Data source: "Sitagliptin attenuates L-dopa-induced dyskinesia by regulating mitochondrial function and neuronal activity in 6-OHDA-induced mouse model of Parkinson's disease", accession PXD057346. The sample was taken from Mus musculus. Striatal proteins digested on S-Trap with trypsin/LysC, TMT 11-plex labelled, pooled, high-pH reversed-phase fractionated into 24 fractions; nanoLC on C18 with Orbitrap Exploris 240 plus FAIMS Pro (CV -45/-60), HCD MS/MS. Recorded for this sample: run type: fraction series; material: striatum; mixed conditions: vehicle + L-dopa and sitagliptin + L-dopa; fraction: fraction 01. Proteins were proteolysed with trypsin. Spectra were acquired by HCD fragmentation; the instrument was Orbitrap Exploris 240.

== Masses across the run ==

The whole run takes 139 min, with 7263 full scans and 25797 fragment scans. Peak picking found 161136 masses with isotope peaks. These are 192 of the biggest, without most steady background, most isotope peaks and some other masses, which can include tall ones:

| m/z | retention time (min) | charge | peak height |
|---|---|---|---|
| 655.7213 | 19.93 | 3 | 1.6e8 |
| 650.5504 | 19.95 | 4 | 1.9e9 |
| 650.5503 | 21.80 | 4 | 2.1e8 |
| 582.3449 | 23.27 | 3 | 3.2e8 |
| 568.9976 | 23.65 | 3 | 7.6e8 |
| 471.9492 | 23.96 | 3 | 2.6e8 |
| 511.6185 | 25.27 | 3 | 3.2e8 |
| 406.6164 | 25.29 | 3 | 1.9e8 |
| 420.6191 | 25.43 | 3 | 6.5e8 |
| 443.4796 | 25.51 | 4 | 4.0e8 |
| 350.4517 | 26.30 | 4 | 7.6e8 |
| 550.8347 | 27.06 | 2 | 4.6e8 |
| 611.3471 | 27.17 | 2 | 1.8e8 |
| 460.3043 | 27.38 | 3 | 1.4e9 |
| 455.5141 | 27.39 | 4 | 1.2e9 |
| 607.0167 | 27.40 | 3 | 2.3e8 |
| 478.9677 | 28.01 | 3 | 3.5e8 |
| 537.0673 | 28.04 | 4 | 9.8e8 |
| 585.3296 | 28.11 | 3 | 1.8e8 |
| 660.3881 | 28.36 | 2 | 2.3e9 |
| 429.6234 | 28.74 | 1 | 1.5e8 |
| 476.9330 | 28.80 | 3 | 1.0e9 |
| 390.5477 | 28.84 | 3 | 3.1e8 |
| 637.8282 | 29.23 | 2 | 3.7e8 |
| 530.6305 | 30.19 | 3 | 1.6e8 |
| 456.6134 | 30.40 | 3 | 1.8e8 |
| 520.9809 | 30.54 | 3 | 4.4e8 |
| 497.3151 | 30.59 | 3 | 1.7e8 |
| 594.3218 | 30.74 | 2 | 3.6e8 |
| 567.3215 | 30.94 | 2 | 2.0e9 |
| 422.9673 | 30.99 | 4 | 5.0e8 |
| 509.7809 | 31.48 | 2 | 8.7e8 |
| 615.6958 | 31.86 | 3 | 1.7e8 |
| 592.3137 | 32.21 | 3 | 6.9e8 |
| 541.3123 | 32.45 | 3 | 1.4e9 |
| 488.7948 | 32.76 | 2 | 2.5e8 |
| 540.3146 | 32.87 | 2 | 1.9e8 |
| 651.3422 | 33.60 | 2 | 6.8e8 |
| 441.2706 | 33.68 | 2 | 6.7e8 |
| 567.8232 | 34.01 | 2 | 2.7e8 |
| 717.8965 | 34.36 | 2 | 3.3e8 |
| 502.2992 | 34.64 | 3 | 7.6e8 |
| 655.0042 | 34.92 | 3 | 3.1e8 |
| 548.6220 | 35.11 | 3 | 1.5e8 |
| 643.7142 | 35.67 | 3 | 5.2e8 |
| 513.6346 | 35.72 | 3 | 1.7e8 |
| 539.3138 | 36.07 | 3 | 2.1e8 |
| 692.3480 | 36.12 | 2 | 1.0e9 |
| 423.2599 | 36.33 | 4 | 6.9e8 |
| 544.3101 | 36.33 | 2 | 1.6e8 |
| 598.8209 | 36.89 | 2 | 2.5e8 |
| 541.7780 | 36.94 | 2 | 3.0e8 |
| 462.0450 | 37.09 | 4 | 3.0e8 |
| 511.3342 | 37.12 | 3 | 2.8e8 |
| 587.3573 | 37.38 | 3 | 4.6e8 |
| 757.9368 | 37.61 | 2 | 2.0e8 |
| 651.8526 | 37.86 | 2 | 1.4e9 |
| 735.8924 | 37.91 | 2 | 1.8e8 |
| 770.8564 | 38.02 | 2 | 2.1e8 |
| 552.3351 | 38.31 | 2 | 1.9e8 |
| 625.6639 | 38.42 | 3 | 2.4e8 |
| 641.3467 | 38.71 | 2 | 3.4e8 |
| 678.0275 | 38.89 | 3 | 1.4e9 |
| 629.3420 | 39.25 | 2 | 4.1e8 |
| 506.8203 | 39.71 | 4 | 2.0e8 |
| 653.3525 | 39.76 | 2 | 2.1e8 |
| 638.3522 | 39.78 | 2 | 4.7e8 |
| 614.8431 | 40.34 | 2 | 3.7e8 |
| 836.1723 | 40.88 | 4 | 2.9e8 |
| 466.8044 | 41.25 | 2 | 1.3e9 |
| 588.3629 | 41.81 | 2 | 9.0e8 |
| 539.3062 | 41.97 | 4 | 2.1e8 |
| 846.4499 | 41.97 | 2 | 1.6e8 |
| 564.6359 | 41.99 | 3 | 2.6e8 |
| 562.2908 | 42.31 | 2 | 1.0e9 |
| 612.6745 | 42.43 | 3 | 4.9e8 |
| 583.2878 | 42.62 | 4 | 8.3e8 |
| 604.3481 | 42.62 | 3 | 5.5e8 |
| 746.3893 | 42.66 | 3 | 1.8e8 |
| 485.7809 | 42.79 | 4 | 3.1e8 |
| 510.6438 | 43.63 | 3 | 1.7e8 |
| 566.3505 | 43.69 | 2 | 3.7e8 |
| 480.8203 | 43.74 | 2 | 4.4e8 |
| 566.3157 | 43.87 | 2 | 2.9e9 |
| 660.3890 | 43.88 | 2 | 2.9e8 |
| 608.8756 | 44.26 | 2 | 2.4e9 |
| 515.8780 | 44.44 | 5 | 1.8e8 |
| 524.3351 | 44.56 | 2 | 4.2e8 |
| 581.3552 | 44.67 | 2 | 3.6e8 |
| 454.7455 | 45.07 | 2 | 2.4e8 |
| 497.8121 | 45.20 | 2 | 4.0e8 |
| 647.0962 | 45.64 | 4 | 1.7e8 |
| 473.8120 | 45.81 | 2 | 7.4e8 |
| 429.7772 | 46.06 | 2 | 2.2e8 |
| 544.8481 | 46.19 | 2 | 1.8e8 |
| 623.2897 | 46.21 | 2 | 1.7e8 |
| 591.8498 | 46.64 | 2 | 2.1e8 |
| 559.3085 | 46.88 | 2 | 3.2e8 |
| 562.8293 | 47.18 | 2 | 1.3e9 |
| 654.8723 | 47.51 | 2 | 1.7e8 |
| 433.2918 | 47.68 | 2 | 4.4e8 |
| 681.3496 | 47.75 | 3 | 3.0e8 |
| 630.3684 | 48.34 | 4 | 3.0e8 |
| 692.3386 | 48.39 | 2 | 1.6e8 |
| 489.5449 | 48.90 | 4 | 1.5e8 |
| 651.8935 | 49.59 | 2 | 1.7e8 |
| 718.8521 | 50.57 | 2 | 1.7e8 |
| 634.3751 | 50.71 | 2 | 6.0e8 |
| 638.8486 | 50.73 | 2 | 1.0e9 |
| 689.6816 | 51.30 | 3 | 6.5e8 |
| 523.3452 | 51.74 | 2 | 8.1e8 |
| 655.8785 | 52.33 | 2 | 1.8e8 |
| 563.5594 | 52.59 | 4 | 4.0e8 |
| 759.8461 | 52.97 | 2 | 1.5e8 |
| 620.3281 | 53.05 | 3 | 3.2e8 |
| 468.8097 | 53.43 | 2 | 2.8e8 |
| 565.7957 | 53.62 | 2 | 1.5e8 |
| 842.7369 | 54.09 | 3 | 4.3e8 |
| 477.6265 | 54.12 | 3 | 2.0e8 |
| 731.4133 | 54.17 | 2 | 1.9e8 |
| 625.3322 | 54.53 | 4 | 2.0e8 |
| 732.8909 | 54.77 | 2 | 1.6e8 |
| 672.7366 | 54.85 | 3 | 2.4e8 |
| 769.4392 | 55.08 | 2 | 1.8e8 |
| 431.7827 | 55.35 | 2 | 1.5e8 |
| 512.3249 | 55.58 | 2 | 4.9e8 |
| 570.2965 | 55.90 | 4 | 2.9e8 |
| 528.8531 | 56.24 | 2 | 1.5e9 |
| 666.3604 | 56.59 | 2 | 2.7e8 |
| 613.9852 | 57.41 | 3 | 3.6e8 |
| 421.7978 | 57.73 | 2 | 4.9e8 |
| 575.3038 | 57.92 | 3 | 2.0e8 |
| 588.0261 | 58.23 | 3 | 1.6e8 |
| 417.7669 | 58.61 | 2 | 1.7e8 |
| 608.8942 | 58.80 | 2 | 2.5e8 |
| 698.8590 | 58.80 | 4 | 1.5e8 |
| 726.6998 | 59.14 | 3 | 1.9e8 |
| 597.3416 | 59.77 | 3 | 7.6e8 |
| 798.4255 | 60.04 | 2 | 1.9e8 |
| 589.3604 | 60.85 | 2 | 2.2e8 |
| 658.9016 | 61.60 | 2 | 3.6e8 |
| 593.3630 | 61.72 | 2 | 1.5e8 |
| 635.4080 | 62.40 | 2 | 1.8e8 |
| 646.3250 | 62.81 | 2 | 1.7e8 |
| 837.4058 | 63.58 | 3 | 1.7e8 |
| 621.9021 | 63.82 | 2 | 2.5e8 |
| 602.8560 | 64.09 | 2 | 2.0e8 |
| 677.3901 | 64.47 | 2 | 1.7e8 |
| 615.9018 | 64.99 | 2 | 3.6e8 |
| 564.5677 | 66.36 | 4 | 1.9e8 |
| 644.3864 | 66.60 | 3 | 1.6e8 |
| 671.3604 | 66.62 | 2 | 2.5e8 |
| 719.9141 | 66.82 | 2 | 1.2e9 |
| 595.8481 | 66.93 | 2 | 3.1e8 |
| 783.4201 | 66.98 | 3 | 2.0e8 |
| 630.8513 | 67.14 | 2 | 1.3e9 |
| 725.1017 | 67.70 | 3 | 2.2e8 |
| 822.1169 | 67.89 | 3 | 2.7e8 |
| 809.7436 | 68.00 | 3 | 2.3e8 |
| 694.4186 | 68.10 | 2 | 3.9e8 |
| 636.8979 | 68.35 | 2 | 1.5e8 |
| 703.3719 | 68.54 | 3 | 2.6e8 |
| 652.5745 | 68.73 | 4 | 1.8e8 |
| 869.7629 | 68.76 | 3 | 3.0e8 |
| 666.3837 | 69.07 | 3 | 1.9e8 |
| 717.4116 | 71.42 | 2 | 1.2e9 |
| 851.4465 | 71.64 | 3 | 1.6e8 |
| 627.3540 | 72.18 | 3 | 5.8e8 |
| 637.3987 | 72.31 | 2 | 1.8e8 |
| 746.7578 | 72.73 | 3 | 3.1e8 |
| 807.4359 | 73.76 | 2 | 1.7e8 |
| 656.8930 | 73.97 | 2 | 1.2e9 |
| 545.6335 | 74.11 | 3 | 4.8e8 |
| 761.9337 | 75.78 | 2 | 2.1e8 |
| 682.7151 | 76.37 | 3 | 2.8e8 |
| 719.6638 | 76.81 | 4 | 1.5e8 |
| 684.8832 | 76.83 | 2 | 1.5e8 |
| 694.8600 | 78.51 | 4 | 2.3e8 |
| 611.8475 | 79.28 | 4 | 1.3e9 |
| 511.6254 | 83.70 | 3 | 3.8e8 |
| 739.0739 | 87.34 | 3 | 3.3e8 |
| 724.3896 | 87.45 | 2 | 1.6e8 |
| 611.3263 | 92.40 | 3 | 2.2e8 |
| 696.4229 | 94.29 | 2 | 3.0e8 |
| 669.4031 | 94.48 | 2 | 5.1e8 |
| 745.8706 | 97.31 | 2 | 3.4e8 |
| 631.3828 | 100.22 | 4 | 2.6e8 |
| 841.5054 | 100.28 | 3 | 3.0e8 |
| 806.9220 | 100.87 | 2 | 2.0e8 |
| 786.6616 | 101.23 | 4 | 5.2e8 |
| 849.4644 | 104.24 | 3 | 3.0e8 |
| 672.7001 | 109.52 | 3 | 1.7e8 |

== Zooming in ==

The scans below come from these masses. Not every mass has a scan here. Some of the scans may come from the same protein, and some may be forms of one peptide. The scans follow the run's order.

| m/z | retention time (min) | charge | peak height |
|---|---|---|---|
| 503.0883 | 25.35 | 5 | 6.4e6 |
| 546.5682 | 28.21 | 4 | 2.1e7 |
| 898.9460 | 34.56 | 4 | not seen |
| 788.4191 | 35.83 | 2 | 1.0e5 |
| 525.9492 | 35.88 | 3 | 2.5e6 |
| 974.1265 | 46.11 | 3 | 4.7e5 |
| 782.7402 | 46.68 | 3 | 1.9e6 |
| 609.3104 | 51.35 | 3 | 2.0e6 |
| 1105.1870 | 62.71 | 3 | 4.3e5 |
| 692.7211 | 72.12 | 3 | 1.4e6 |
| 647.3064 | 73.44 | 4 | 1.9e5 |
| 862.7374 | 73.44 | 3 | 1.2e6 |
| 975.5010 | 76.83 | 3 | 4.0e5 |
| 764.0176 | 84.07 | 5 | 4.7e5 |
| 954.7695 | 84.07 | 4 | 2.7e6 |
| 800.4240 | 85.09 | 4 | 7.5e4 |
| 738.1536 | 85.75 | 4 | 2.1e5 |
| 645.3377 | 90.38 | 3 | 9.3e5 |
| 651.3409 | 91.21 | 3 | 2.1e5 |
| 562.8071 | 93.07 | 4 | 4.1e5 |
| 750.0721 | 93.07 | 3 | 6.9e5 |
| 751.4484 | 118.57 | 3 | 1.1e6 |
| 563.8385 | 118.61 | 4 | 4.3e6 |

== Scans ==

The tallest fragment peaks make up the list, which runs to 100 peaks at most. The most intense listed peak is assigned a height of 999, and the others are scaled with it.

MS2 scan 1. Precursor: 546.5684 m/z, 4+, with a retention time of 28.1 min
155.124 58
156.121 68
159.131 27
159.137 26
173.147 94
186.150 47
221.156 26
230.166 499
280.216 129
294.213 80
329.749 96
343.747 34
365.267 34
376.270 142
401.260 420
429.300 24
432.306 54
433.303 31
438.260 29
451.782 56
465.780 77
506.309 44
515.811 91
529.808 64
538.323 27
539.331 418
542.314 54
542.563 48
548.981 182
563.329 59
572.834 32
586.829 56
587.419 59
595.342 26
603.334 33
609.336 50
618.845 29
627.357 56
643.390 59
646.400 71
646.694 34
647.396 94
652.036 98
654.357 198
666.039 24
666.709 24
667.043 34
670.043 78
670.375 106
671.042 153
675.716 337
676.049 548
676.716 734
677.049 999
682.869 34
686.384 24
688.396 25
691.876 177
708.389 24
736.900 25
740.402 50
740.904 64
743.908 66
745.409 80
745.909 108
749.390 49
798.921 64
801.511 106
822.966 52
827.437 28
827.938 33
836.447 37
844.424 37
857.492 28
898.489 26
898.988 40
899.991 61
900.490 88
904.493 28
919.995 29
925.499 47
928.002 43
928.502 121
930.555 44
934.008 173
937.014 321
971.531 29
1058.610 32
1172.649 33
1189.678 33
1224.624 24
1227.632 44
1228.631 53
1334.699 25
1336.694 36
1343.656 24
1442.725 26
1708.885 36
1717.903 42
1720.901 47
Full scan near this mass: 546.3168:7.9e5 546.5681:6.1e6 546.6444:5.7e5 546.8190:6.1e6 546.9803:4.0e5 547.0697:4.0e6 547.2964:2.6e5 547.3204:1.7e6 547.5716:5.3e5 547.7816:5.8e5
Top hit: (tmt)-K(tmt)VDEQNK(tmt)DYK(tmt)
Reliability: 99%
Protein: Unconventional myosin-Va (Myo5a, Q99104)
Annotation: y1 376.270 | y2 539.331 | y3 654.357 | y4++ 506.309 | y5++ 563.329 | y6++ 627.357 | y7++ 691.876 | y8++ 749.390 | y9++ 798.921 | b1 587.419 | b1++ 294.213 | b2++ 343.747 | b3 801.511 | b3++ 401.260 | b4 930.555 | b4++ 465.780 | b5 1058.610 | b5++ 529.808 | b6 1172.649 | b6++ 586.829 | b8++ 822.966 | b8+++ 548.981 | b9++ 904.493 | b9+++ 603.334 | y6-NH3++ 618.845 | y7-H2O++ 682.869 | prec-NH3++++ 542.314 | intact tag 230.166 | prec-NH3++++ isotope 542.563

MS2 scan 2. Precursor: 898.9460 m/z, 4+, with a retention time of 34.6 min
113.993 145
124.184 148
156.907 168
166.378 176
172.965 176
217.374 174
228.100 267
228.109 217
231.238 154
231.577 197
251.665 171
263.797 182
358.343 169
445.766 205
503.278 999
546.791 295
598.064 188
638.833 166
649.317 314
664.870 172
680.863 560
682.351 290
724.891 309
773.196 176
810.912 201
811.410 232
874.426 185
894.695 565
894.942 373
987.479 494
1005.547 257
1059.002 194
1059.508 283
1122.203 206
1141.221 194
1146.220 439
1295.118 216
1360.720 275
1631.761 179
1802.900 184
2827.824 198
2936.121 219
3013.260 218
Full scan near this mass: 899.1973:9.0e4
Top hit: (tmt)-STK(tmt)DDSPSSLGSPEEEQPK(tmt)QETGASASR
Reliability: 90%
Protein: Rho GTPase-activating protein 31 (Arhgap31, A6X8Z5)
Annotation: y7 649.317 | y11 1360.720 | y11++ 680.863 | y18++ 1059.002 | b4++ 445.766 | b5 1005.547 | b5++ 503.278 | b6++ 546.791 | b8++ 638.833 | b9++ 682.351 | b12++ 810.912 | prec-NH3++++ 894.695 | b12++ isotope 811.410 | prec-NH3++++ isotope 894.942 | y18++ isotope 1059.508

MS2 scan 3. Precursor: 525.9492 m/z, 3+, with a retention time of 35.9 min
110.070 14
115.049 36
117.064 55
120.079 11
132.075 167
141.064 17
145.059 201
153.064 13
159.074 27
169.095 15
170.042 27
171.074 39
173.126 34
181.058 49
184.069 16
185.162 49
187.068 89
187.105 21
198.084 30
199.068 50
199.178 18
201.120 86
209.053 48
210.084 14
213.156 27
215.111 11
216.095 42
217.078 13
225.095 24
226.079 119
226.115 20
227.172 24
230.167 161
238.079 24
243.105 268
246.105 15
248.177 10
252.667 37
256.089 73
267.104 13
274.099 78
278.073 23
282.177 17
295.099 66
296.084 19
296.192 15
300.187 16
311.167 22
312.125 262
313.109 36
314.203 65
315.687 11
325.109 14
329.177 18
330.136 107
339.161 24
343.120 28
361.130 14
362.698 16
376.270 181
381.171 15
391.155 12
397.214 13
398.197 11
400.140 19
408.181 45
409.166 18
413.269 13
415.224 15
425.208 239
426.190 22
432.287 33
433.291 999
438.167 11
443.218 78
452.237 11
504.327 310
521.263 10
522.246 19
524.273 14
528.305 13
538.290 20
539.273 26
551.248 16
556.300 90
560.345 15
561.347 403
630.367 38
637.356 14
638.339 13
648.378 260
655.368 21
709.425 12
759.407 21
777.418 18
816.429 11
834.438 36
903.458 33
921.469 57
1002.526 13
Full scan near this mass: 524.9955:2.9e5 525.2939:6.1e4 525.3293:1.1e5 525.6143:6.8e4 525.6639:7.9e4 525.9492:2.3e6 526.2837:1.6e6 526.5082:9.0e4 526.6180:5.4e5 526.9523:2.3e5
Top hit: NQSIIVSGESGAGK(tmt)
Reliability: 99%
Protein: Unconventional myosin-Va (Myo5a, Q99104) (or a close relative)
Annotation: y1 376.270 | y2 433.291 | y3 504.327 | y3++ 252.667 | y4 561.347 | y5 648.378 | y6 777.418 | y7 834.438 | y8 921.469 | b2 243.105 | b3 330.136 | b4 443.218 | b5 556.300 | b6 655.368 | y5-H2O 630.367 | y5-H2O++ 315.687 | y6-H2O 759.407 | y7-H2O 816.429 | y8-H2O 903.458 | y8-H2O++ 452.237 | y9-H2O 1002.526 | b2-H2O 225.095 | b2-NH3 226.079 | b3-H2O 312.125 | b3-NH3 313.109 | b4-H2O 425.208 | b4-NH3 426.190 | b5-H2O 538.290 | b5-NH3 539.273 | b6-H2O 637.356 | b6-NH3 638.339 | a2 215.111 | a4 415.224 | a5 528.305 | int. SG-CO 117.064 | int. SG 145.059 | int. GE-CO 159.074 | int. VS-H2O 169.095 | int. SI-CO 173.126 | int. IV-CO 185.162 | int. GE 187.068 | int. VS 187.105 | int. QS-H2O 198.084 | int. ES-H2O 199.068 | int. II-CO 199.178 | int. SI 201.120 | int. IV 213.156 | int. QS 216.095 | int. ES 217.078 | int. II 227.172 | int. SGE-H2O 256.089 | int. SGE 274.099 | int. IVS-H2O 282.177 | int. SII-H2O 296.192 | int. IVS 300.187 | int. QSI-H2O 311.167 | int. SII 314.203 | int. QSI 329.177 | int. SGES 361.130 | int. SIIV 413.269 | intact tag 230.167

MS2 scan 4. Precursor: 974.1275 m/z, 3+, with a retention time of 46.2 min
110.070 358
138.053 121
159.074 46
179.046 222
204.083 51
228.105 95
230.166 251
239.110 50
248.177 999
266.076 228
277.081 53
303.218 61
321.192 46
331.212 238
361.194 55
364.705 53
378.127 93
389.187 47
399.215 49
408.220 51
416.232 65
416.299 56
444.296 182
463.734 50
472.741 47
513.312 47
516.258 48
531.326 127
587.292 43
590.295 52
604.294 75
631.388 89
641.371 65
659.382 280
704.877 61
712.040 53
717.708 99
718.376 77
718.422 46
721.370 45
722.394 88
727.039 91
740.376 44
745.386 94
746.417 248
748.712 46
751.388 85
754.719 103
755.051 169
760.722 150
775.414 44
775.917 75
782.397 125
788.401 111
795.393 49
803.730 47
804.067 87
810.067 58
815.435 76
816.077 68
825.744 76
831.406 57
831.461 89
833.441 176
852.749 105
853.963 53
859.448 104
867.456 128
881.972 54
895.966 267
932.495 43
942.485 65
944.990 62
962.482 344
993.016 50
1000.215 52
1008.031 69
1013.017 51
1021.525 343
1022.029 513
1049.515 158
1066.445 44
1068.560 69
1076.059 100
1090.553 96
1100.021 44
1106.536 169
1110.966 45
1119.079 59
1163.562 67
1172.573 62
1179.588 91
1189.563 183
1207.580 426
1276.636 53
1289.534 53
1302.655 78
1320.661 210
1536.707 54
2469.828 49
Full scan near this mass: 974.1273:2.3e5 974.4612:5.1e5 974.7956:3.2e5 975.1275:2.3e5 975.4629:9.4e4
Top hit: unidentified

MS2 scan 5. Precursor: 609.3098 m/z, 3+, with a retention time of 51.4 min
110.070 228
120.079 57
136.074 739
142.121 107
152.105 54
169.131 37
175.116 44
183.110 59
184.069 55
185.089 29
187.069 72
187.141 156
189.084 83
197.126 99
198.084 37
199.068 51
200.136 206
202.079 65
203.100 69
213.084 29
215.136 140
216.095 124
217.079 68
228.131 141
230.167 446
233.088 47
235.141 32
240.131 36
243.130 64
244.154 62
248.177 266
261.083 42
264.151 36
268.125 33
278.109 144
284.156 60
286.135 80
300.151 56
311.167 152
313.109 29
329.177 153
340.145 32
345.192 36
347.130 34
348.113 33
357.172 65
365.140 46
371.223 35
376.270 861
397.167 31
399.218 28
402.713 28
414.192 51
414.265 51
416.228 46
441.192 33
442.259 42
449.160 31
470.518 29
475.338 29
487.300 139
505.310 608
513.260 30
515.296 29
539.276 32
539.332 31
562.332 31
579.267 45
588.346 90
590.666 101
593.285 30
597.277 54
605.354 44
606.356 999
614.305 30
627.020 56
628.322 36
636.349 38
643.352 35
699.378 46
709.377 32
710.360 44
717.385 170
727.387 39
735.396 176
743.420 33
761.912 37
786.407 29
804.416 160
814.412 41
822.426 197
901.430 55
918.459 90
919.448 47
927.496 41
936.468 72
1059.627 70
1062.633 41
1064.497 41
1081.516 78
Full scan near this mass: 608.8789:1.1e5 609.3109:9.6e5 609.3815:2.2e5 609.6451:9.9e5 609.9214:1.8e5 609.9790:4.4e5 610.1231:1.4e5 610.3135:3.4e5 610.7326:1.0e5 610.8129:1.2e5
Top hit: LTNLEGVYNSETEK(tmt)
Reliability: 99%
Protein: Unconventional myosin-Va (Myo5a, Q99104)
Annotation: y1 376.270 | y2 505.310 | y3 606.356 | y4 735.396 | y5 822.426 | y6 936.468 | b2 215.136 | b3 329.177 | b4 442.259 | b6 628.322 | b7 727.387 | y2-H2O 487.300 | y2-H2O++ 244.154 | y3-H2O 588.346 | y4-H2O 717.385 | y5-H2O 804.416 | y5-H2O++ 402.713 | y6-H2O 918.459 | y6-NH3 919.448 | y7-H2O 1081.516 | b2-H2O 197.126 | b3-H2O 311.167 | b7-H2O 709.377 | b7-NH3 710.360 | a2 187.141 | a4 414.265 | int. NS-H2O 184.069 | int. EG 187.069 | int. SE-CO 189.084 | int. TN-H2O 198.084 | int. SE-H2O 199.068 | int. NL-CO 200.136 | int. NS 202.079 | int. TN 216.095 | int. SE 217.079 | int. NL 228.131 | int. LE 243.130 | int. EGV-H2O 268.125 | int. YN 278.109 | int. EGV 286.135 | int. LEG 300.151 | int. YNS-H2O 347.130 | int. NLE 357.172 | int. YNS 365.140 | int. LEGV 399.218 | int. NLEG 414.192 | Imm-Y 136.074 | intact tag 230.167

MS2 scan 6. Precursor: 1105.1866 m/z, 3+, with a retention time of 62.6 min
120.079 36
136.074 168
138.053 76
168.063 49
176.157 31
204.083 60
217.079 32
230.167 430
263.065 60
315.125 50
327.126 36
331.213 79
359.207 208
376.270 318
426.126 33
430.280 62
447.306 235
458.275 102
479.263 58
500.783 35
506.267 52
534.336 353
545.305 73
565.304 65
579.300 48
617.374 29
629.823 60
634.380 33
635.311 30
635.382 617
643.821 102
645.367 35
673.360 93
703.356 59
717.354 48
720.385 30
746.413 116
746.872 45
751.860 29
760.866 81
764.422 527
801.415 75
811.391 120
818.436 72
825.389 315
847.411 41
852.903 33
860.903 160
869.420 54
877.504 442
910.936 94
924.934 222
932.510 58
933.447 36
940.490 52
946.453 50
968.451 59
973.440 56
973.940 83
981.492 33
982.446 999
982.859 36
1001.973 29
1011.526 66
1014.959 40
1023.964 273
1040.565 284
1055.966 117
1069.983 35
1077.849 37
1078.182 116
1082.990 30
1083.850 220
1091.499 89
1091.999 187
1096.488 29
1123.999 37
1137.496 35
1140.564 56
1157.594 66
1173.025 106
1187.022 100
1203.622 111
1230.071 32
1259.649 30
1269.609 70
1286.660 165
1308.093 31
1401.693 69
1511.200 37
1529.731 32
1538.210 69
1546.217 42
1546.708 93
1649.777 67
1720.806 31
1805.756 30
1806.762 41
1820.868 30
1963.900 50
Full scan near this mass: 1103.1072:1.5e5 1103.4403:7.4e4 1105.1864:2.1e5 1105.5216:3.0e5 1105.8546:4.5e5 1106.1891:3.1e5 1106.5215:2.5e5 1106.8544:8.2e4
Top hit: (tmt)-EVSQQRAEEFSEAQDM(ox)YYLETSAK(tmt)
Reliability: 99%
Protein: Ras-related protein Rab-30 (Rab30, Q923S9)
Annotation: y1 376.270 | y2 447.306 | y3 534.336 | y4 635.382 | y5 764.422 | y6 877.504 | y7 1040.565 | y8 1203.622 | b1 359.207 | b2 458.275 | b3 545.305 | b4 673.360 | b5 801.415 | b6++ 479.263 | b8 1157.594 | b8++ 579.300 | b9++ 643.821 | b10++ 717.354 | b11++ 760.866 | b12 1649.777 | b12++ 825.389 | b13 1720.806 | b13++ 860.903 | b14++ 924.934 | b15 1963.900 | b15++ 982.446 | b16++ 1055.966 | b17++ 1137.496 | y4-H2O 617.374 | y5-H2O 746.413 | y9-CH4SO 1286.660 | y10-CH4SO 1401.693 | y16-H2O++ 1069.983 | b6-NH3 940.490 | b7-NH3 1011.526 | b7-NH3++ 506.267 | b8-NH3 1140.564 | b9-NH3 1269.609 | b9-NH3++ 635.311 | b11-H2O++ 751.860 | b15-H2O++ 973.440 | b15-NH3++ 973.940 | a1 331.213 | a2 430.280 | a4 645.367 | prec-CH4SO+++ 1083.850 | int. SE 217.079 | int. DM(ox) 263.065 | int. AQD 315.125 | int. YY 327.126 | int. DM(ox)Y 426.126 | Imm-F 120.079 | Imm-Y 136.074 | intact tag 230.167

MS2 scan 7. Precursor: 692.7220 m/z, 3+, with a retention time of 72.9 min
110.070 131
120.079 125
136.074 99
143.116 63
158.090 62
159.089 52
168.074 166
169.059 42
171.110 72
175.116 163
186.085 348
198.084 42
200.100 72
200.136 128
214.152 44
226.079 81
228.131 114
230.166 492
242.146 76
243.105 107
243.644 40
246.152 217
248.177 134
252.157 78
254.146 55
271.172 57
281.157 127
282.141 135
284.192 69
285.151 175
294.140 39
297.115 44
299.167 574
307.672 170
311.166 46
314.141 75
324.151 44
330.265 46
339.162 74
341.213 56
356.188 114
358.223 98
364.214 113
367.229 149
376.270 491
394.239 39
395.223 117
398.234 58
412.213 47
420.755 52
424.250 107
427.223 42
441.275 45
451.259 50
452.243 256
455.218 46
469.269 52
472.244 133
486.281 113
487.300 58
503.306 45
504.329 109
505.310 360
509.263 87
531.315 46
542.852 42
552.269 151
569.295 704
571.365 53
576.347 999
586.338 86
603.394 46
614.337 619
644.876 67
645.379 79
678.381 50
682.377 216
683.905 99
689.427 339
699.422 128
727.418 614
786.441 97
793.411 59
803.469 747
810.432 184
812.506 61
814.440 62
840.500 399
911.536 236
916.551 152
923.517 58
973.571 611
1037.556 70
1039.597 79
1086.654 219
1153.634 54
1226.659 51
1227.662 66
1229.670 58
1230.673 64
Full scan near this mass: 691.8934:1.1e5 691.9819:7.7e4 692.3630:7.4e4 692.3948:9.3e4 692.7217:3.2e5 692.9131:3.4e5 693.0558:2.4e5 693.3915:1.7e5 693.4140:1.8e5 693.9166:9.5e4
Top hit: (tmt)-QQQLLAQNLQLPPEAR
Reliability: 99%
Protein: Unconventional myosin-Va (Myo5a, Q99104)
Annotation: y1 175.116 | y2 246.152 | y4 472.244 | y5 569.295 | y5++ 285.151 | y6 682.377 | y7 810.432 | y8 923.517 | y9 1037.556 | b1 358.223 | b2 486.281 | b3 614.337 | b4 727.418 | b5 840.500 | b6 911.536 | b7 1039.597 | b8 1153.634 | y1-NH3 158.090 | y4-NH3 455.218 | y5-NH3 552.269 | y7-NH3 793.411 | a3 586.338 | a4 699.422 | a5 812.506 | int. AQN 314.141 | int. PPE 324.151 | int. QNL 356.188 | int. LAQN 427.223 | int. NLQL 469.269 | intact tag 230.166

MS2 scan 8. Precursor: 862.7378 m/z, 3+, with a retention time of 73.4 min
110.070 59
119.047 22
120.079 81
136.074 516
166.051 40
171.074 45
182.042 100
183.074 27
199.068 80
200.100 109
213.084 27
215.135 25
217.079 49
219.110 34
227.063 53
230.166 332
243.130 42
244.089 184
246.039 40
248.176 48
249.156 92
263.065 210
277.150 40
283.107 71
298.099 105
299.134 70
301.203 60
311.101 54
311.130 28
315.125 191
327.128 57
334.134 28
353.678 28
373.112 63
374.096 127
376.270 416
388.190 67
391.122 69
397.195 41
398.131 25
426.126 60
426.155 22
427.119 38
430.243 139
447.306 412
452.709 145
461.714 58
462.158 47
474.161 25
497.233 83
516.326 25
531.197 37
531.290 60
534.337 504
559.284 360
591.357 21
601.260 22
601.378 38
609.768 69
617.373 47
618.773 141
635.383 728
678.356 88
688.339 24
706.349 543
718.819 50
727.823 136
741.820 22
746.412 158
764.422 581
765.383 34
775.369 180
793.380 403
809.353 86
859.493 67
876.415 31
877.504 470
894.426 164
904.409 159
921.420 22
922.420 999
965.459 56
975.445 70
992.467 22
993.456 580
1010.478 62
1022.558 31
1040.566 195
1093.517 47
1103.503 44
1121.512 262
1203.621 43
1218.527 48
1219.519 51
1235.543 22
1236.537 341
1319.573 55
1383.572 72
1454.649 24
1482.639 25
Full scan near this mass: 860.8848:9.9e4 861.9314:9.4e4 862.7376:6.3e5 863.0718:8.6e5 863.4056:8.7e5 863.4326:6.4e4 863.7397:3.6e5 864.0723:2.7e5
Compared with scan 6, this peptide measures about 727.35 Da lighter. Recurring here: scan 6's y1, y2, y3, y4, y5, y6, y7 and y8. Shifted by that mass: scan 6's b8 to 430.243 (b2 here), b12 to 922.420 (b6 here), b13 to 993.456 (b7 here), b15 to 1236.537 (b9 here).
Top hit: (tmt)-AEEFSEAQDM(ox)YYLETSAK(tmt)
Reliability: 99%
Protein: Ras-related protein Rab-30 (Rab30, Q923S9)
Annotation: y1 376.270 | y2 447.306 | y3 534.337 | y4 635.383 | y5 764.422 | y6 877.504 | y7 1040.566 | y8 1203.621 | b1 301.203 | b2 430.243 | b3 559.284 | b4 706.349 | b5 793.380 | b6 922.420 | b7 993.456 | b8 1121.512 | b9 1236.537 | b10 1383.572 | y3-H2O 516.326 | y4-H2O 617.373 | y5-H2O 746.412 | y6-H2O 859.493 | y7-H2O 1022.558 | b4-H2O 688.339 | b5-H2O 775.369 | b6-H2O 904.409 | b7-H2O 975.445 | b8-H2O 1103.503 | b9-H2O 1218.527 | b9-NH3 1219.519 | b10-CH4SO 1319.573 | b11-CH4SO 1482.639 | a3 531.290 | a4 678.356 | a5 765.383 | a6 894.426 | a7 965.459 | a8 1093.517 | int. SE-H2O 199.068 | int. AQ 200.100 | int. LE-CO 215.135 | int. SE 217.079 | int. LE 243.130 | int. QD 244.089 | int. YL-CO 249.156 | int. DM(ox) 263.065 | int. YL 277.150 | int. M(ox)Y-CO 283.107 | int. YY-CO 299.134 | int. M(ox)Y 311.101 | int. AQD 315.125 | int. YY 327.128 | int. QDM(ox) 391.122 | int. DM(ox)Y 426.126 | int. AQDM(ox) 462.158 | int. M(ox)YY 474.161 | Imm-F 120.079 | Imm-Y 136.074 | intact tag 230.166

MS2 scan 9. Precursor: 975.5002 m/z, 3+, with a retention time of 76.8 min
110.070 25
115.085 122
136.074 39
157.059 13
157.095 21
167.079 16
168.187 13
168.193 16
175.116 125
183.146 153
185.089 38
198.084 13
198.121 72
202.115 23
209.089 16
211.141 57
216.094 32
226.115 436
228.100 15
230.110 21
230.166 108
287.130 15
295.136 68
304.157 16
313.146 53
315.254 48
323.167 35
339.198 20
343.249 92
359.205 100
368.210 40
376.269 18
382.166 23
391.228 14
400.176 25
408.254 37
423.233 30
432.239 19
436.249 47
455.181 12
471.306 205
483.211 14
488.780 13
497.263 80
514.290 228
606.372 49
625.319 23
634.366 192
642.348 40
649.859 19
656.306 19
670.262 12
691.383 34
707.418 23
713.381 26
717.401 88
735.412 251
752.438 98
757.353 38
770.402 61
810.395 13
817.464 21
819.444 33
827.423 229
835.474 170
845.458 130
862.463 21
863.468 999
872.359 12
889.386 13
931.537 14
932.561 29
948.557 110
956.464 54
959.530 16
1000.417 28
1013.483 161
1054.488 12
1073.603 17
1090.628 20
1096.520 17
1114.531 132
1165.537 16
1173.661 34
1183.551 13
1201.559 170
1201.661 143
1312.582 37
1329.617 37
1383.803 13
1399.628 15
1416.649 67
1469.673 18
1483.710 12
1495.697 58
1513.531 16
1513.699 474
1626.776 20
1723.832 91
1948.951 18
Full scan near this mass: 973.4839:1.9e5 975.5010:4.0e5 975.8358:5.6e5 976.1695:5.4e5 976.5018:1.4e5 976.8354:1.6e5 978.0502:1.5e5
Top hit: (tmt)-IQYTQIPQPLPSQSTGEGGAQPLER
Reliability: 99%
Protein: Rho GTPase-activating protein 31 (Arhgap31, A6X8Z5)
Annotation: y1 175.116 | y2 304.157 | y4 514.290 | y5 642.348 | y6 713.381 | y7 770.402 | y8 827.423 | y9 956.464 | y10 1013.483 | y11 1114.531 | y12 1201.559 | y13 1329.617 | y14 1416.649 | y15 1513.699 | y15++ 757.353 | y16 1626.776 | y17 1723.832 | y19 1948.951 | b1 343.249 | b2 471.306 | b3 634.366 | b4 735.412 | b5 863.468 | b7 1073.603 | b8 1201.661 | y2-NH3 287.130 | y4-NH3 497.263 | y5-NH3 625.319 | y8-NH3 810.395 | y11-H2O 1096.520 | y12-H2O 1183.551 | y13-NH3 1312.582 | y13-H2O++ 656.306 | y14-NH3 1399.628 | y15-H2O 1495.697 | b4-H2O 717.401 | b5-H2O 845.458 | b6-NH3 959.530 | a1 315.254 | a3 606.372 | a4 707.418 | a5 835.474 | a8 1173.661 | int. PS-CO 157.095 | int. PS-H2O 167.079 | int. IP-CO 183.146 | int. PS 185.089 | int. SQ-H2O 198.084 | int. PQ-CO 198.121 | int. TQ-CO 202.115 | int. IP 211.141 | int. SQ 216.094 | int. PQ 226.115 | int. TQ 230.110 | int. PSQ-H2O 295.136 | int. PSQ 313.146 | int. PQP 323.167 | int. QIP 339.198 | int. PSQS 400.176 | int. IPQP 436.249 | Imm-Y 136.074 | intact tag 230.166

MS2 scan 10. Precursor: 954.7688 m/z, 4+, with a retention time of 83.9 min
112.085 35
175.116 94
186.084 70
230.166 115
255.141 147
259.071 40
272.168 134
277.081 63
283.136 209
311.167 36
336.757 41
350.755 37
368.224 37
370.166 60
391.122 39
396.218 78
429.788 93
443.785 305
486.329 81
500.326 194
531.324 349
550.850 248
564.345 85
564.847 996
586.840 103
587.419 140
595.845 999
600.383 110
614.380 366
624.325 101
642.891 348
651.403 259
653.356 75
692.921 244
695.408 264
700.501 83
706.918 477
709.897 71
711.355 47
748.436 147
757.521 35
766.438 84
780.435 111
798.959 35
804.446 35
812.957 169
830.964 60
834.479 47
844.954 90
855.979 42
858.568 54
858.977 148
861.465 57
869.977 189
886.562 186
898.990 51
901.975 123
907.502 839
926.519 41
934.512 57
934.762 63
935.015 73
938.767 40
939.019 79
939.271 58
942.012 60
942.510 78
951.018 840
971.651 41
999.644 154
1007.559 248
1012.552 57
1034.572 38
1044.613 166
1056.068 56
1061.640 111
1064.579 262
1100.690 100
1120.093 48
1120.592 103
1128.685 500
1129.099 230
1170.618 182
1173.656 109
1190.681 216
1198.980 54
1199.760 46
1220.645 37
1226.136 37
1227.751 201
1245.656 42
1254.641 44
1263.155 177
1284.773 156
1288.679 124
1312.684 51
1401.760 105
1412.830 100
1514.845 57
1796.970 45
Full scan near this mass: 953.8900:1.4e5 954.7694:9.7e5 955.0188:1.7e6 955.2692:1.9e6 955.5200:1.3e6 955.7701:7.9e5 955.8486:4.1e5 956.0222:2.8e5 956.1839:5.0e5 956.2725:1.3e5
Top hit: (tmt)-K(tmt)IGELEVGQM(ox)ENISPGQIIDEPIRPVNIPR
Reliability: 99%
Protein: Unconventional myosin-Va (Myo5a, Q99104)
Annotation: y1 175.116 | y2 272.168 | y6 695.408 | y9 1061.640 | y9++ 531.324 | y10 1190.681 | y10++ 595.845 | y11++ 653.356 | y12++ 709.897 | y13++ 766.438 | y15++ 858.977 | y16++ 907.502 | y17++ 951.018 | y18++ 1007.559 | y19++ 1064.579 | y20++ 1129.099 | b1 587.419 | b2 700.501 | b2++ 350.755 | b3 757.521 | b4 886.562 | b4++ 443.785 | b5 999.644 | b5++ 500.326 | b6 1128.685 | b6++ 564.847 | b7 1227.751 | b7++ 614.380 | b8 1284.773 | b8++ 642.891 | b9 1412.830 | b9++ 706.918 | b10++ 780.435 | b11++ 844.954 | b12++ 901.975 | y2-NH3 255.141 | y3-NH3 368.224 | y7-NH3 834.479 | y9-NH3 1044.613 | y10-NH3 1173.656 | y10-H2O++ 586.840 | y11-NH3 1288.679 | y12-NH3 1401.760 | y13-NH3 1514.845 | y16-NH3 1796.970 | y16-NH3++ 898.990 | y17-H2O++ 942.012 | y17-NH3++ 942.510 | y19-NH3++ 1056.068 | y20-H2O++ 1120.093 | y20-NH3++ 1120.592 | a4 858.568 | a5 971.651 | a6 1100.690 | a7 1199.760 | prec-CH4SO++++ 938.767 | int. GQ 186.084 | int. M(ox)E-H2O 259.071 | int. M(ox)E 277.081 | int. PGQ 283.136 | int. PVN 311.167 | int. SPGQ 370.166 | int. M(ox)EN 391.122 | int. PGQI 396.218 | int. PGQIID 624.325 | Imm-R-NH3 112.085 | intact tag 230.166 | prec-CH4SO++++ isotope 939.019 | prec-CH4SO++++ 2nd isotope 939.271

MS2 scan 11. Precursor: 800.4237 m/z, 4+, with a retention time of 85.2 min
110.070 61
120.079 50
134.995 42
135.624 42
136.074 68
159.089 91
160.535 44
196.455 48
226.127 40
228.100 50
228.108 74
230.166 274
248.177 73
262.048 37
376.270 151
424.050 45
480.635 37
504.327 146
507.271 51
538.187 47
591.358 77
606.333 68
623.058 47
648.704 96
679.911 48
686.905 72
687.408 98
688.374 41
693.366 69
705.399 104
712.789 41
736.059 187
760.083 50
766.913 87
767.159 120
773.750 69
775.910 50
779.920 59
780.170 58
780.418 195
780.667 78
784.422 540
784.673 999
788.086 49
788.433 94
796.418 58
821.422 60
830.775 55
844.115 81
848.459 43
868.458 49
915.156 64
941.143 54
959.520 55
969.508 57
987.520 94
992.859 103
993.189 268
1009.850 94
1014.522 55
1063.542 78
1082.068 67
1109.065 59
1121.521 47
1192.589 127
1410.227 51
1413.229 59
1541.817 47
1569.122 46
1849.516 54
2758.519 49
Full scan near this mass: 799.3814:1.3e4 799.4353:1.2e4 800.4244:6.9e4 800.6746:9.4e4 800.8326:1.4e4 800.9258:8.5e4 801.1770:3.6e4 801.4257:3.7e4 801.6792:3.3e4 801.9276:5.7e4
Top hit: (tmt)-YNVSQLEEWLRDK(tmt)NLM(ox)NSGAK(tmt)
Reliability: 99%
Protein: Unconventional myosin-Va (Myo5a, Q99104)
Annotation: y1 376.270 | y3 504.327 | y4 591.358 | y5 705.399 | b2 507.271 | b3 606.333 | b4 693.366 | b5 821.422 | b7 1063.542 | b8 1192.589 | y5-NH3 688.374 | y6-CH4SO 788.433 | b14-NH3++ 1109.065 | prec-CH4SO++++ 784.422 | Imm-Y 136.074 | Imm-W 159.089 | intact tag 230.166 | prec-CH4SO++++ isotope 784.673

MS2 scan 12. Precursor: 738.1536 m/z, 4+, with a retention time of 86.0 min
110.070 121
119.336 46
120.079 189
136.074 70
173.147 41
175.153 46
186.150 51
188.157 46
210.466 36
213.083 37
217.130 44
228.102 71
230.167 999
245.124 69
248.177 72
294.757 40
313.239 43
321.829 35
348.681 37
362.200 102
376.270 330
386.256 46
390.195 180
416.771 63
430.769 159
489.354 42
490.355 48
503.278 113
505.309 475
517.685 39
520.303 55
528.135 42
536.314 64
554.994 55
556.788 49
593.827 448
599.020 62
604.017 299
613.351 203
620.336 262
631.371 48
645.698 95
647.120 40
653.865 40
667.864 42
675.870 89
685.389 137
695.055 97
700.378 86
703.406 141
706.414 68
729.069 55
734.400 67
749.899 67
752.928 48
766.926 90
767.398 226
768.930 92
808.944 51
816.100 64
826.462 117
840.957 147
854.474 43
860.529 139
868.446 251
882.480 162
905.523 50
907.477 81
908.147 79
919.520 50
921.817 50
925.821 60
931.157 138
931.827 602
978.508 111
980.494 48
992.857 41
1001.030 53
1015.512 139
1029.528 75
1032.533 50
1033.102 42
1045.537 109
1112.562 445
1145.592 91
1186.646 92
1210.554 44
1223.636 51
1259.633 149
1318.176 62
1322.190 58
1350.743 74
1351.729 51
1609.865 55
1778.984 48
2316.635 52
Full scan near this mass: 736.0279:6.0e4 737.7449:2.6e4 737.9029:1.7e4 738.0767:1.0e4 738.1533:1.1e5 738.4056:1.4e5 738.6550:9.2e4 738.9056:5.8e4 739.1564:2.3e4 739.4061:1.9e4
Top hit: (tmt)-C(cam)IK(tmt)PNDFK(tmt)FPFTFDEK(tmt)
Reliability: 99%
Protein: Unconventional myosin-Va (Myo5a, Q99104)
Annotation: y1 376.270 | y2 505.309 | y3 620.336 | y4 767.398 | y5 868.446 | y6 1015.512 | y7 1112.562 | y7++ 556.788 | y8 1259.633 | y9++ 808.944 | y10++ 882.480 | y13++ 1045.537 | b1 390.195 | b2 503.278 | b3 860.529 | b3++ 430.769 | b5++ 536.314 | b6 1186.646 | b6++ 593.827 | b9++ 919.520 | b9+++ 613.351 | b10+++ 645.698 | a1 362.200 | int. PNDFK(tmt)F 978.508 | Imm-F 120.079 | intact tag 230.167

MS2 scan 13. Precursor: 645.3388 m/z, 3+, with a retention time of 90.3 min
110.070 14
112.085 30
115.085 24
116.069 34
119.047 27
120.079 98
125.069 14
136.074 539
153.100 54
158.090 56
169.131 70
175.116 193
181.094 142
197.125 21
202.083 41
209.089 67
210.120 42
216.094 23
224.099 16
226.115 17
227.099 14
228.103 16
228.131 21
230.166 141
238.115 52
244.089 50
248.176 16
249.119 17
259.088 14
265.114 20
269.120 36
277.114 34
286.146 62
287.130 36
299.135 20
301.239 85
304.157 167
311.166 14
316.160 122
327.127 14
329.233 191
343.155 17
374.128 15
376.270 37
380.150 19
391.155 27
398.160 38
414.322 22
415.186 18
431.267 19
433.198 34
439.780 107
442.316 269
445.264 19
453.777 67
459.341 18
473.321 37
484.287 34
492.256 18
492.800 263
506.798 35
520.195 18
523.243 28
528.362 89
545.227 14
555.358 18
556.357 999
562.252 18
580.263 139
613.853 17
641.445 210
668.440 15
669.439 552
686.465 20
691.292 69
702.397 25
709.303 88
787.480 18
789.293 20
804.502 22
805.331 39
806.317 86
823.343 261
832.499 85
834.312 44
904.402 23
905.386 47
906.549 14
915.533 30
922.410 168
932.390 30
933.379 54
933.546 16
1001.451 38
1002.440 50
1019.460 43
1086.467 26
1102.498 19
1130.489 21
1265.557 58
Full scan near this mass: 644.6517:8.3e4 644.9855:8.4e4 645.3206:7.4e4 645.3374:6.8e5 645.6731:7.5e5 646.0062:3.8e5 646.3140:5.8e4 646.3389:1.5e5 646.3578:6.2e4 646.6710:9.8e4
Top hit: (tmt)-VLNLYT(-h2o)PVNEFEER
Reliability: 90%
Protein: Unconventional myosin-Va (Myo5a, Q99104)
Annotation: y1 175.116 | y2 304.157 | y3 433.198 | y4 580.263 | y5 709.303 | y6 823.343 | y7 922.410 | y8 1019.460 | y9 1102.498 | y10 1265.557 | b1 329.233 | b2 442.316 | b3 556.357 | b4 669.439 | b5 832.499 | b6 915.533 | y1-NH3 158.090 | y2-H2O 286.146 | y2-NH3 287.130 | y3-H2O 415.186 | y4-H2O 562.252 | y5-H2O 691.292 | y6-H2O 805.331 | y6-NH3 806.317 | y7-H2O 904.402 | y7-NH3 905.386 | y8-H2O 1001.451 | y8-NH3 1002.440 | a1 301.239 | a2 414.322 | a3 528.362 | a4 641.445 | a5 804.502 | int. T(-h2o)P-CO 153.100 | int. PV-CO 169.131 | int. T(-h2o)P 181.094 | int. PV 197.125 | int. NE-CO 216.094 | int. LN 228.131 | int. NE 244.089 | int. EF-CO 249.119 | int. EE 259.088 | int. EF 277.114 | int. PVN 311.166 | int. VNE 343.155 | int. NEF 391.155 | int. NEFE 520.195 | Imm-R-NH3 112.085 | Imm-F 120.079 | Imm-Y 136.074 | intact tag 230.166

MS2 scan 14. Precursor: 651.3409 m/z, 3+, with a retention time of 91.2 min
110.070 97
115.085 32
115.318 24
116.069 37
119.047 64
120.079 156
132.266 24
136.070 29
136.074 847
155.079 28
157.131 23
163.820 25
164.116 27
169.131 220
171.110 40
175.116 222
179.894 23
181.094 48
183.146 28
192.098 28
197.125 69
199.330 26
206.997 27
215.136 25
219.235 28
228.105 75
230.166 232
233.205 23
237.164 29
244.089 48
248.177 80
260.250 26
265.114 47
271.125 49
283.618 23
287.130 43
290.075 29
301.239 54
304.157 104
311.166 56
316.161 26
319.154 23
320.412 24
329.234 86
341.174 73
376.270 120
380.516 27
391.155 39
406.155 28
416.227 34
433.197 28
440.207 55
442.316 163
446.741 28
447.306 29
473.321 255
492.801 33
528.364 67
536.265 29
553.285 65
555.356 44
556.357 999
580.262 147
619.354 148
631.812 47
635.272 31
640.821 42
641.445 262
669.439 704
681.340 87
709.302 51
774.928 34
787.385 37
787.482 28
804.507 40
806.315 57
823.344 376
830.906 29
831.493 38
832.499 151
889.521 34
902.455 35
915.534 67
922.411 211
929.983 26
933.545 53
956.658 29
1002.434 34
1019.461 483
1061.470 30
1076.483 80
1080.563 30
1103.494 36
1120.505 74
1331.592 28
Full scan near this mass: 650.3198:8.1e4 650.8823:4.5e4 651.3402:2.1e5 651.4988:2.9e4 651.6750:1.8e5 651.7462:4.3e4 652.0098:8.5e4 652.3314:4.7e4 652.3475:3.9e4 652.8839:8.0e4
Relative to scan 13, this peptide measures about 18.01 Da heavier. The peaks in common include scan 13's y1, y2, y3, y4, y5, y6, y7 and y8. Shifted by that mass: that scan's b6 to 933.545, y9 to 1120.505.
Top hit: (tmt)-VLNLYTPVNEFEER
Reliability: 99%
Protein: Unconventional myosin-Va (Myo5a, Q99104)
Annotation: y1 175.116 | y2 304.157 | y3 433.197 | y4 580.262 | y5 709.302 | y6 823.344 | y7 922.411 | y8 1019.461 | y9 1120.505 | b1 329.234 | b2 442.316 | b3 556.357 | b4 669.439 | b5 832.499 | b6 933.545 | y2-NH3 287.130 | y6-NH3 806.315 | y8-NH3 1002.434 | b6-H2O 915.534 | a1 301.239 | a3 528.364 | a4 641.445 | a5 804.507 | int. PV-CO 169.131 | int. PV 197.125 | int. NE 244.089 | int. YT 265.114 | int. PVN 311.166 | int. NEF 391.155 | int. EFE 406.155 | int. PVNE 440.207 | Imm-F 120.079 | Imm-Y 136.074 | intact tag 230.166

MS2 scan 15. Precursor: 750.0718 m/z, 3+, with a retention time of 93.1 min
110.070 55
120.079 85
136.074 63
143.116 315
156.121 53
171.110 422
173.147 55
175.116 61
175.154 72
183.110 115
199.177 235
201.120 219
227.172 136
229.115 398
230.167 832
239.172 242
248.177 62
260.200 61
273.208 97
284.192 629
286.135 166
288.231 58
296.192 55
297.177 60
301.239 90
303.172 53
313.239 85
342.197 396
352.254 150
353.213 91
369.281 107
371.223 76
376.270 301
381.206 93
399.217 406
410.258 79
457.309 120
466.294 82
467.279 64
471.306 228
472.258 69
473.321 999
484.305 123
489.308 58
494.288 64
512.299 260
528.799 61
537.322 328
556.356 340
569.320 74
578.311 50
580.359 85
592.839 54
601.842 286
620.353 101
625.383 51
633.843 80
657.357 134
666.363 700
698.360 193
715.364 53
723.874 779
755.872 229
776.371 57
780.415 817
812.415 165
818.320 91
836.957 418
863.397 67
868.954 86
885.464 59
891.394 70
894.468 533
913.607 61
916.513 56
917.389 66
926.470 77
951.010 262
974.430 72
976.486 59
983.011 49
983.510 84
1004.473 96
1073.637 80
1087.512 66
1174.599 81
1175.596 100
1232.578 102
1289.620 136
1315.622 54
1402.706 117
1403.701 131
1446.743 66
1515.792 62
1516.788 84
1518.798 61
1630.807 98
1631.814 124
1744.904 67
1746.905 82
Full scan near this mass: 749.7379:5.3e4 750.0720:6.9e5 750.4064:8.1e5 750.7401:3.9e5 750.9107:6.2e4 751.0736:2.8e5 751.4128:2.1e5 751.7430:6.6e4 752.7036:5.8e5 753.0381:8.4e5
Top hit: LGILDLLDEEC(cam)K(tmt)M(ox)PK(tmt)
Reliability: 99%
Protein: Unconventional myosin-Va (Myo5a, Q99104)
Annotation: y1 376.270 | y2 473.321 | y3 620.353 | y4++ 489.308 | y5++ 569.320 | y6++ 633.843 | y7++ 698.360 | y8++ 755.872 | y9++ 812.415 | y10++ 868.954 | y11++ 926.470 | y12++ 983.011 | b2 171.110 | b3 284.192 | b5 512.299 | b6 625.383 | y3-CH4SO 556.356 | y4-CH4SO 913.607 | y4-CH4SO++ 457.309 | y5-CH4SO 1073.637 | y5-CH4SO++ 537.322 | y6-CH4SO++ 601.842 | y7-CH4SO++ 666.363 | y8-CH4SO 1446.743 | y8-CH4SO++ 723.874 | y9-CH4SO++ 780.415 | y10-CH4SO++ 836.957 | y11-CH4SO++ 894.468 | y12-CH4SO++ 951.010 | b5-H2O 494.288 | a2 143.116 | a5 484.305 | int. ILD 342.197 | int. GILD 399.217 | int. EEC(cam)K(tmt) 776.371 | intact tag 230.167 | y12++ isotope 983.510

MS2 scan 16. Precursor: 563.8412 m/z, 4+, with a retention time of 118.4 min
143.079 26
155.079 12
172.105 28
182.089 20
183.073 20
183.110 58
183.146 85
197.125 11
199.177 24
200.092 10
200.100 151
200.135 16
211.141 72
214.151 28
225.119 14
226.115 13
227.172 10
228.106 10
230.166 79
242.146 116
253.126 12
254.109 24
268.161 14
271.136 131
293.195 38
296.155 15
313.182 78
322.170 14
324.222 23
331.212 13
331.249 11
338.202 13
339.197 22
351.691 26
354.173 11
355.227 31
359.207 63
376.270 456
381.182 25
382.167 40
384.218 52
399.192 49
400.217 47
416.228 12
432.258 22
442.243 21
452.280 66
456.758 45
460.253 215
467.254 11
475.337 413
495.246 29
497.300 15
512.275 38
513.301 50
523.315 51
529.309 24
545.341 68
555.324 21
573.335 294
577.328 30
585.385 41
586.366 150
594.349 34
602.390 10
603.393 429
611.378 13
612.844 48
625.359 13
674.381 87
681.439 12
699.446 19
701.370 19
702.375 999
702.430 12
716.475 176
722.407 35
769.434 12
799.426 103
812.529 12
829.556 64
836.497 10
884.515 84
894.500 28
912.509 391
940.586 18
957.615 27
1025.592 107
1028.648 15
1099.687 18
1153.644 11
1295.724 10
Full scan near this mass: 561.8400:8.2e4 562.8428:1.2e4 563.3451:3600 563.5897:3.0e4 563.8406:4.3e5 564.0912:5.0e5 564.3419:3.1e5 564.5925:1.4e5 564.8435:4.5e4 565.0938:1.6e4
Top hit: (tmt)-ETLEPLIQAAQLLQVK(tmt)
Reliability: 99%
Protein: Unconventional myosin-Va (Myo5a, Q99104)
Annotation: y1 376.270 | y2 475.337 | y3 603.393 | y4 716.475 | y5 829.556 | y6 957.615 | y7 1028.648 | y8 1099.687 | b1 359.207 | b2 460.253 | b3 573.335 | b4 702.375 | b5 799.426 | b6 912.509 | b7 1025.592 | b8 1153.644 | b10 1295.724 | y3-H2O 585.385 | y3-NH3 586.366 | y4-NH3 699.446 | y5-NH3 812.529 | y6-NH3 940.586 | b2-H2O 442.243 | b3-H2O 555.324 | b6-H2O 894.500 | a1 331.212 | a2 432.258 | a3 545.341 | a4 674.381 | a6 884.515 | int. AA 143.079 | int. QA-CO 172.105 | int. PL-CO 183.146 | int. LI-CO 199.177 | int. QA 200.100 | int. PL 211.141 | int. IQ-CO 214.151 | int. LI 227.172 | int. IQ 242.146 | int. QAA 271.136 | int. IQA 313.182 | int. PLI 324.222 | int. LIQ 355.227 | int. IQAA 384.218 | int. QAAQ 399.192 | int. PLIQ 452.280 | int. PLIQA 523.315 | int. PLIQAA 594.349 | intact tag 230.166

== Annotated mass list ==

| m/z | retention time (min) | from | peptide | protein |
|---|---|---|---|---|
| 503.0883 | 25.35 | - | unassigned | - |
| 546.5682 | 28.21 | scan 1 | (tmt)-K(tmt)VDEQNK(tmt)DYK(tmt) | Myo5a |
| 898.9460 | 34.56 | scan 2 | (tmt)-STK(tmt)DDSPSSLGSPEEEQPK(tmt)QETGASASR | Arhgap31 |
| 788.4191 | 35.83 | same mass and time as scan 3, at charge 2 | NQSIIVSGESGAGK(tmt) | Myo5a (or a close relative) |
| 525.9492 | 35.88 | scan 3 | NQSIIVSGESGAGK(tmt) | Myo5a (or a close relative) |
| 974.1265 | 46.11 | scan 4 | unassigned | - |
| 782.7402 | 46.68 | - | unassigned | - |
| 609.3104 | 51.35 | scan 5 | LTNLEGVYNSETEK(tmt) | Myo5a |
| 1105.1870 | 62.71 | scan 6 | (tmt)-EVSQQRAEEFSEAQDM(ox)YYLETSAK(tmt) | Rab30 |
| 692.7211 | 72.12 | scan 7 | (tmt)-QQQLLAQNLQLPPEAR | Myo5a |
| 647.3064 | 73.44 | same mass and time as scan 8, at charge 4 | (tmt)-AEEFSEAQDM(ox)YYLETSAK(tmt) | Rab30 |
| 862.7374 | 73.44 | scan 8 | (tmt)-AEEFSEAQDM(ox)YYLETSAK(tmt) | Rab30 |
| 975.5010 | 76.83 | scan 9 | (tmt)-IQYTQIPQPLPSQSTGEGGAQPLER | Arhgap31 |
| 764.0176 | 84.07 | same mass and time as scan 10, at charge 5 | (tmt)-K(tmt)IGELEVGQM(ox)ENISPGQIIDEPIRPVNIPR | Myo5a |
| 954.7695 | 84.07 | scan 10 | (tmt)-K(tmt)IGELEVGQM(ox)ENISPGQIIDEPIRPVNIPR | Myo5a |
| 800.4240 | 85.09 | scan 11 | (tmt)-YNVSQLEEWLRDK(tmt)NLM(ox)NSGAK(tmt) | Myo5a |
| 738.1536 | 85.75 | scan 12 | (tmt)-C(cam)IK(tmt)PNDFK(tmt)FPFTFDEK(tmt) | Myo5a |
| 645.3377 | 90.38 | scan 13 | (tmt)-VLNLYT(-h2o)PVNEFEER | Myo5a |
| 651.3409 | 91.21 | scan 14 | (tmt)-VLNLYTPVNEFEER | Myo5a |
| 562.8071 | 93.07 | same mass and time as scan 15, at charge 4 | LGILDLLDEEC(cam)K(tmt)M(ox)PK(tmt) | Myo5a |
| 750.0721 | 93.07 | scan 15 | LGILDLLDEEC(cam)K(tmt)M(ox)PK(tmt) | Myo5a |
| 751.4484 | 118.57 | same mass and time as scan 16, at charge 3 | (tmt)-ETLEPLIQAAQLLQVK(tmt) | Myo5a |
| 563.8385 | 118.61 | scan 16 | (tmt)-ETLEPLIQAAQLLQVK(tmt) | Myo5a |

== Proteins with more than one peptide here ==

- Scans 1, 3, 5, 7, 10, 11, 12, 13, 14, 15 and 16: 10 peptides of Unconventional myosin-Va (Myo5a, Q99104). These scans cover residues 156-169, 503-517, 660-675, 935-944, 950-963, 1354-1369, 1437-1466, 1719-1755 and 1780-1793 of its 1853 residues. 1 of the peptides could also come from a close relative.
- Scans 2 and 9: 2 peptides of Rho GTPase-activating protein 31 (Arhgap31, A6X8Z5). These scans cover residues 1192-1216 and 1231-1258 of its 1425 residues.
- Scans 6 and 8: 2 peptides of Ras-related protein Rab-30 (Rab30, Q923S9). These scans cover residues 131-154 of its 203 residues.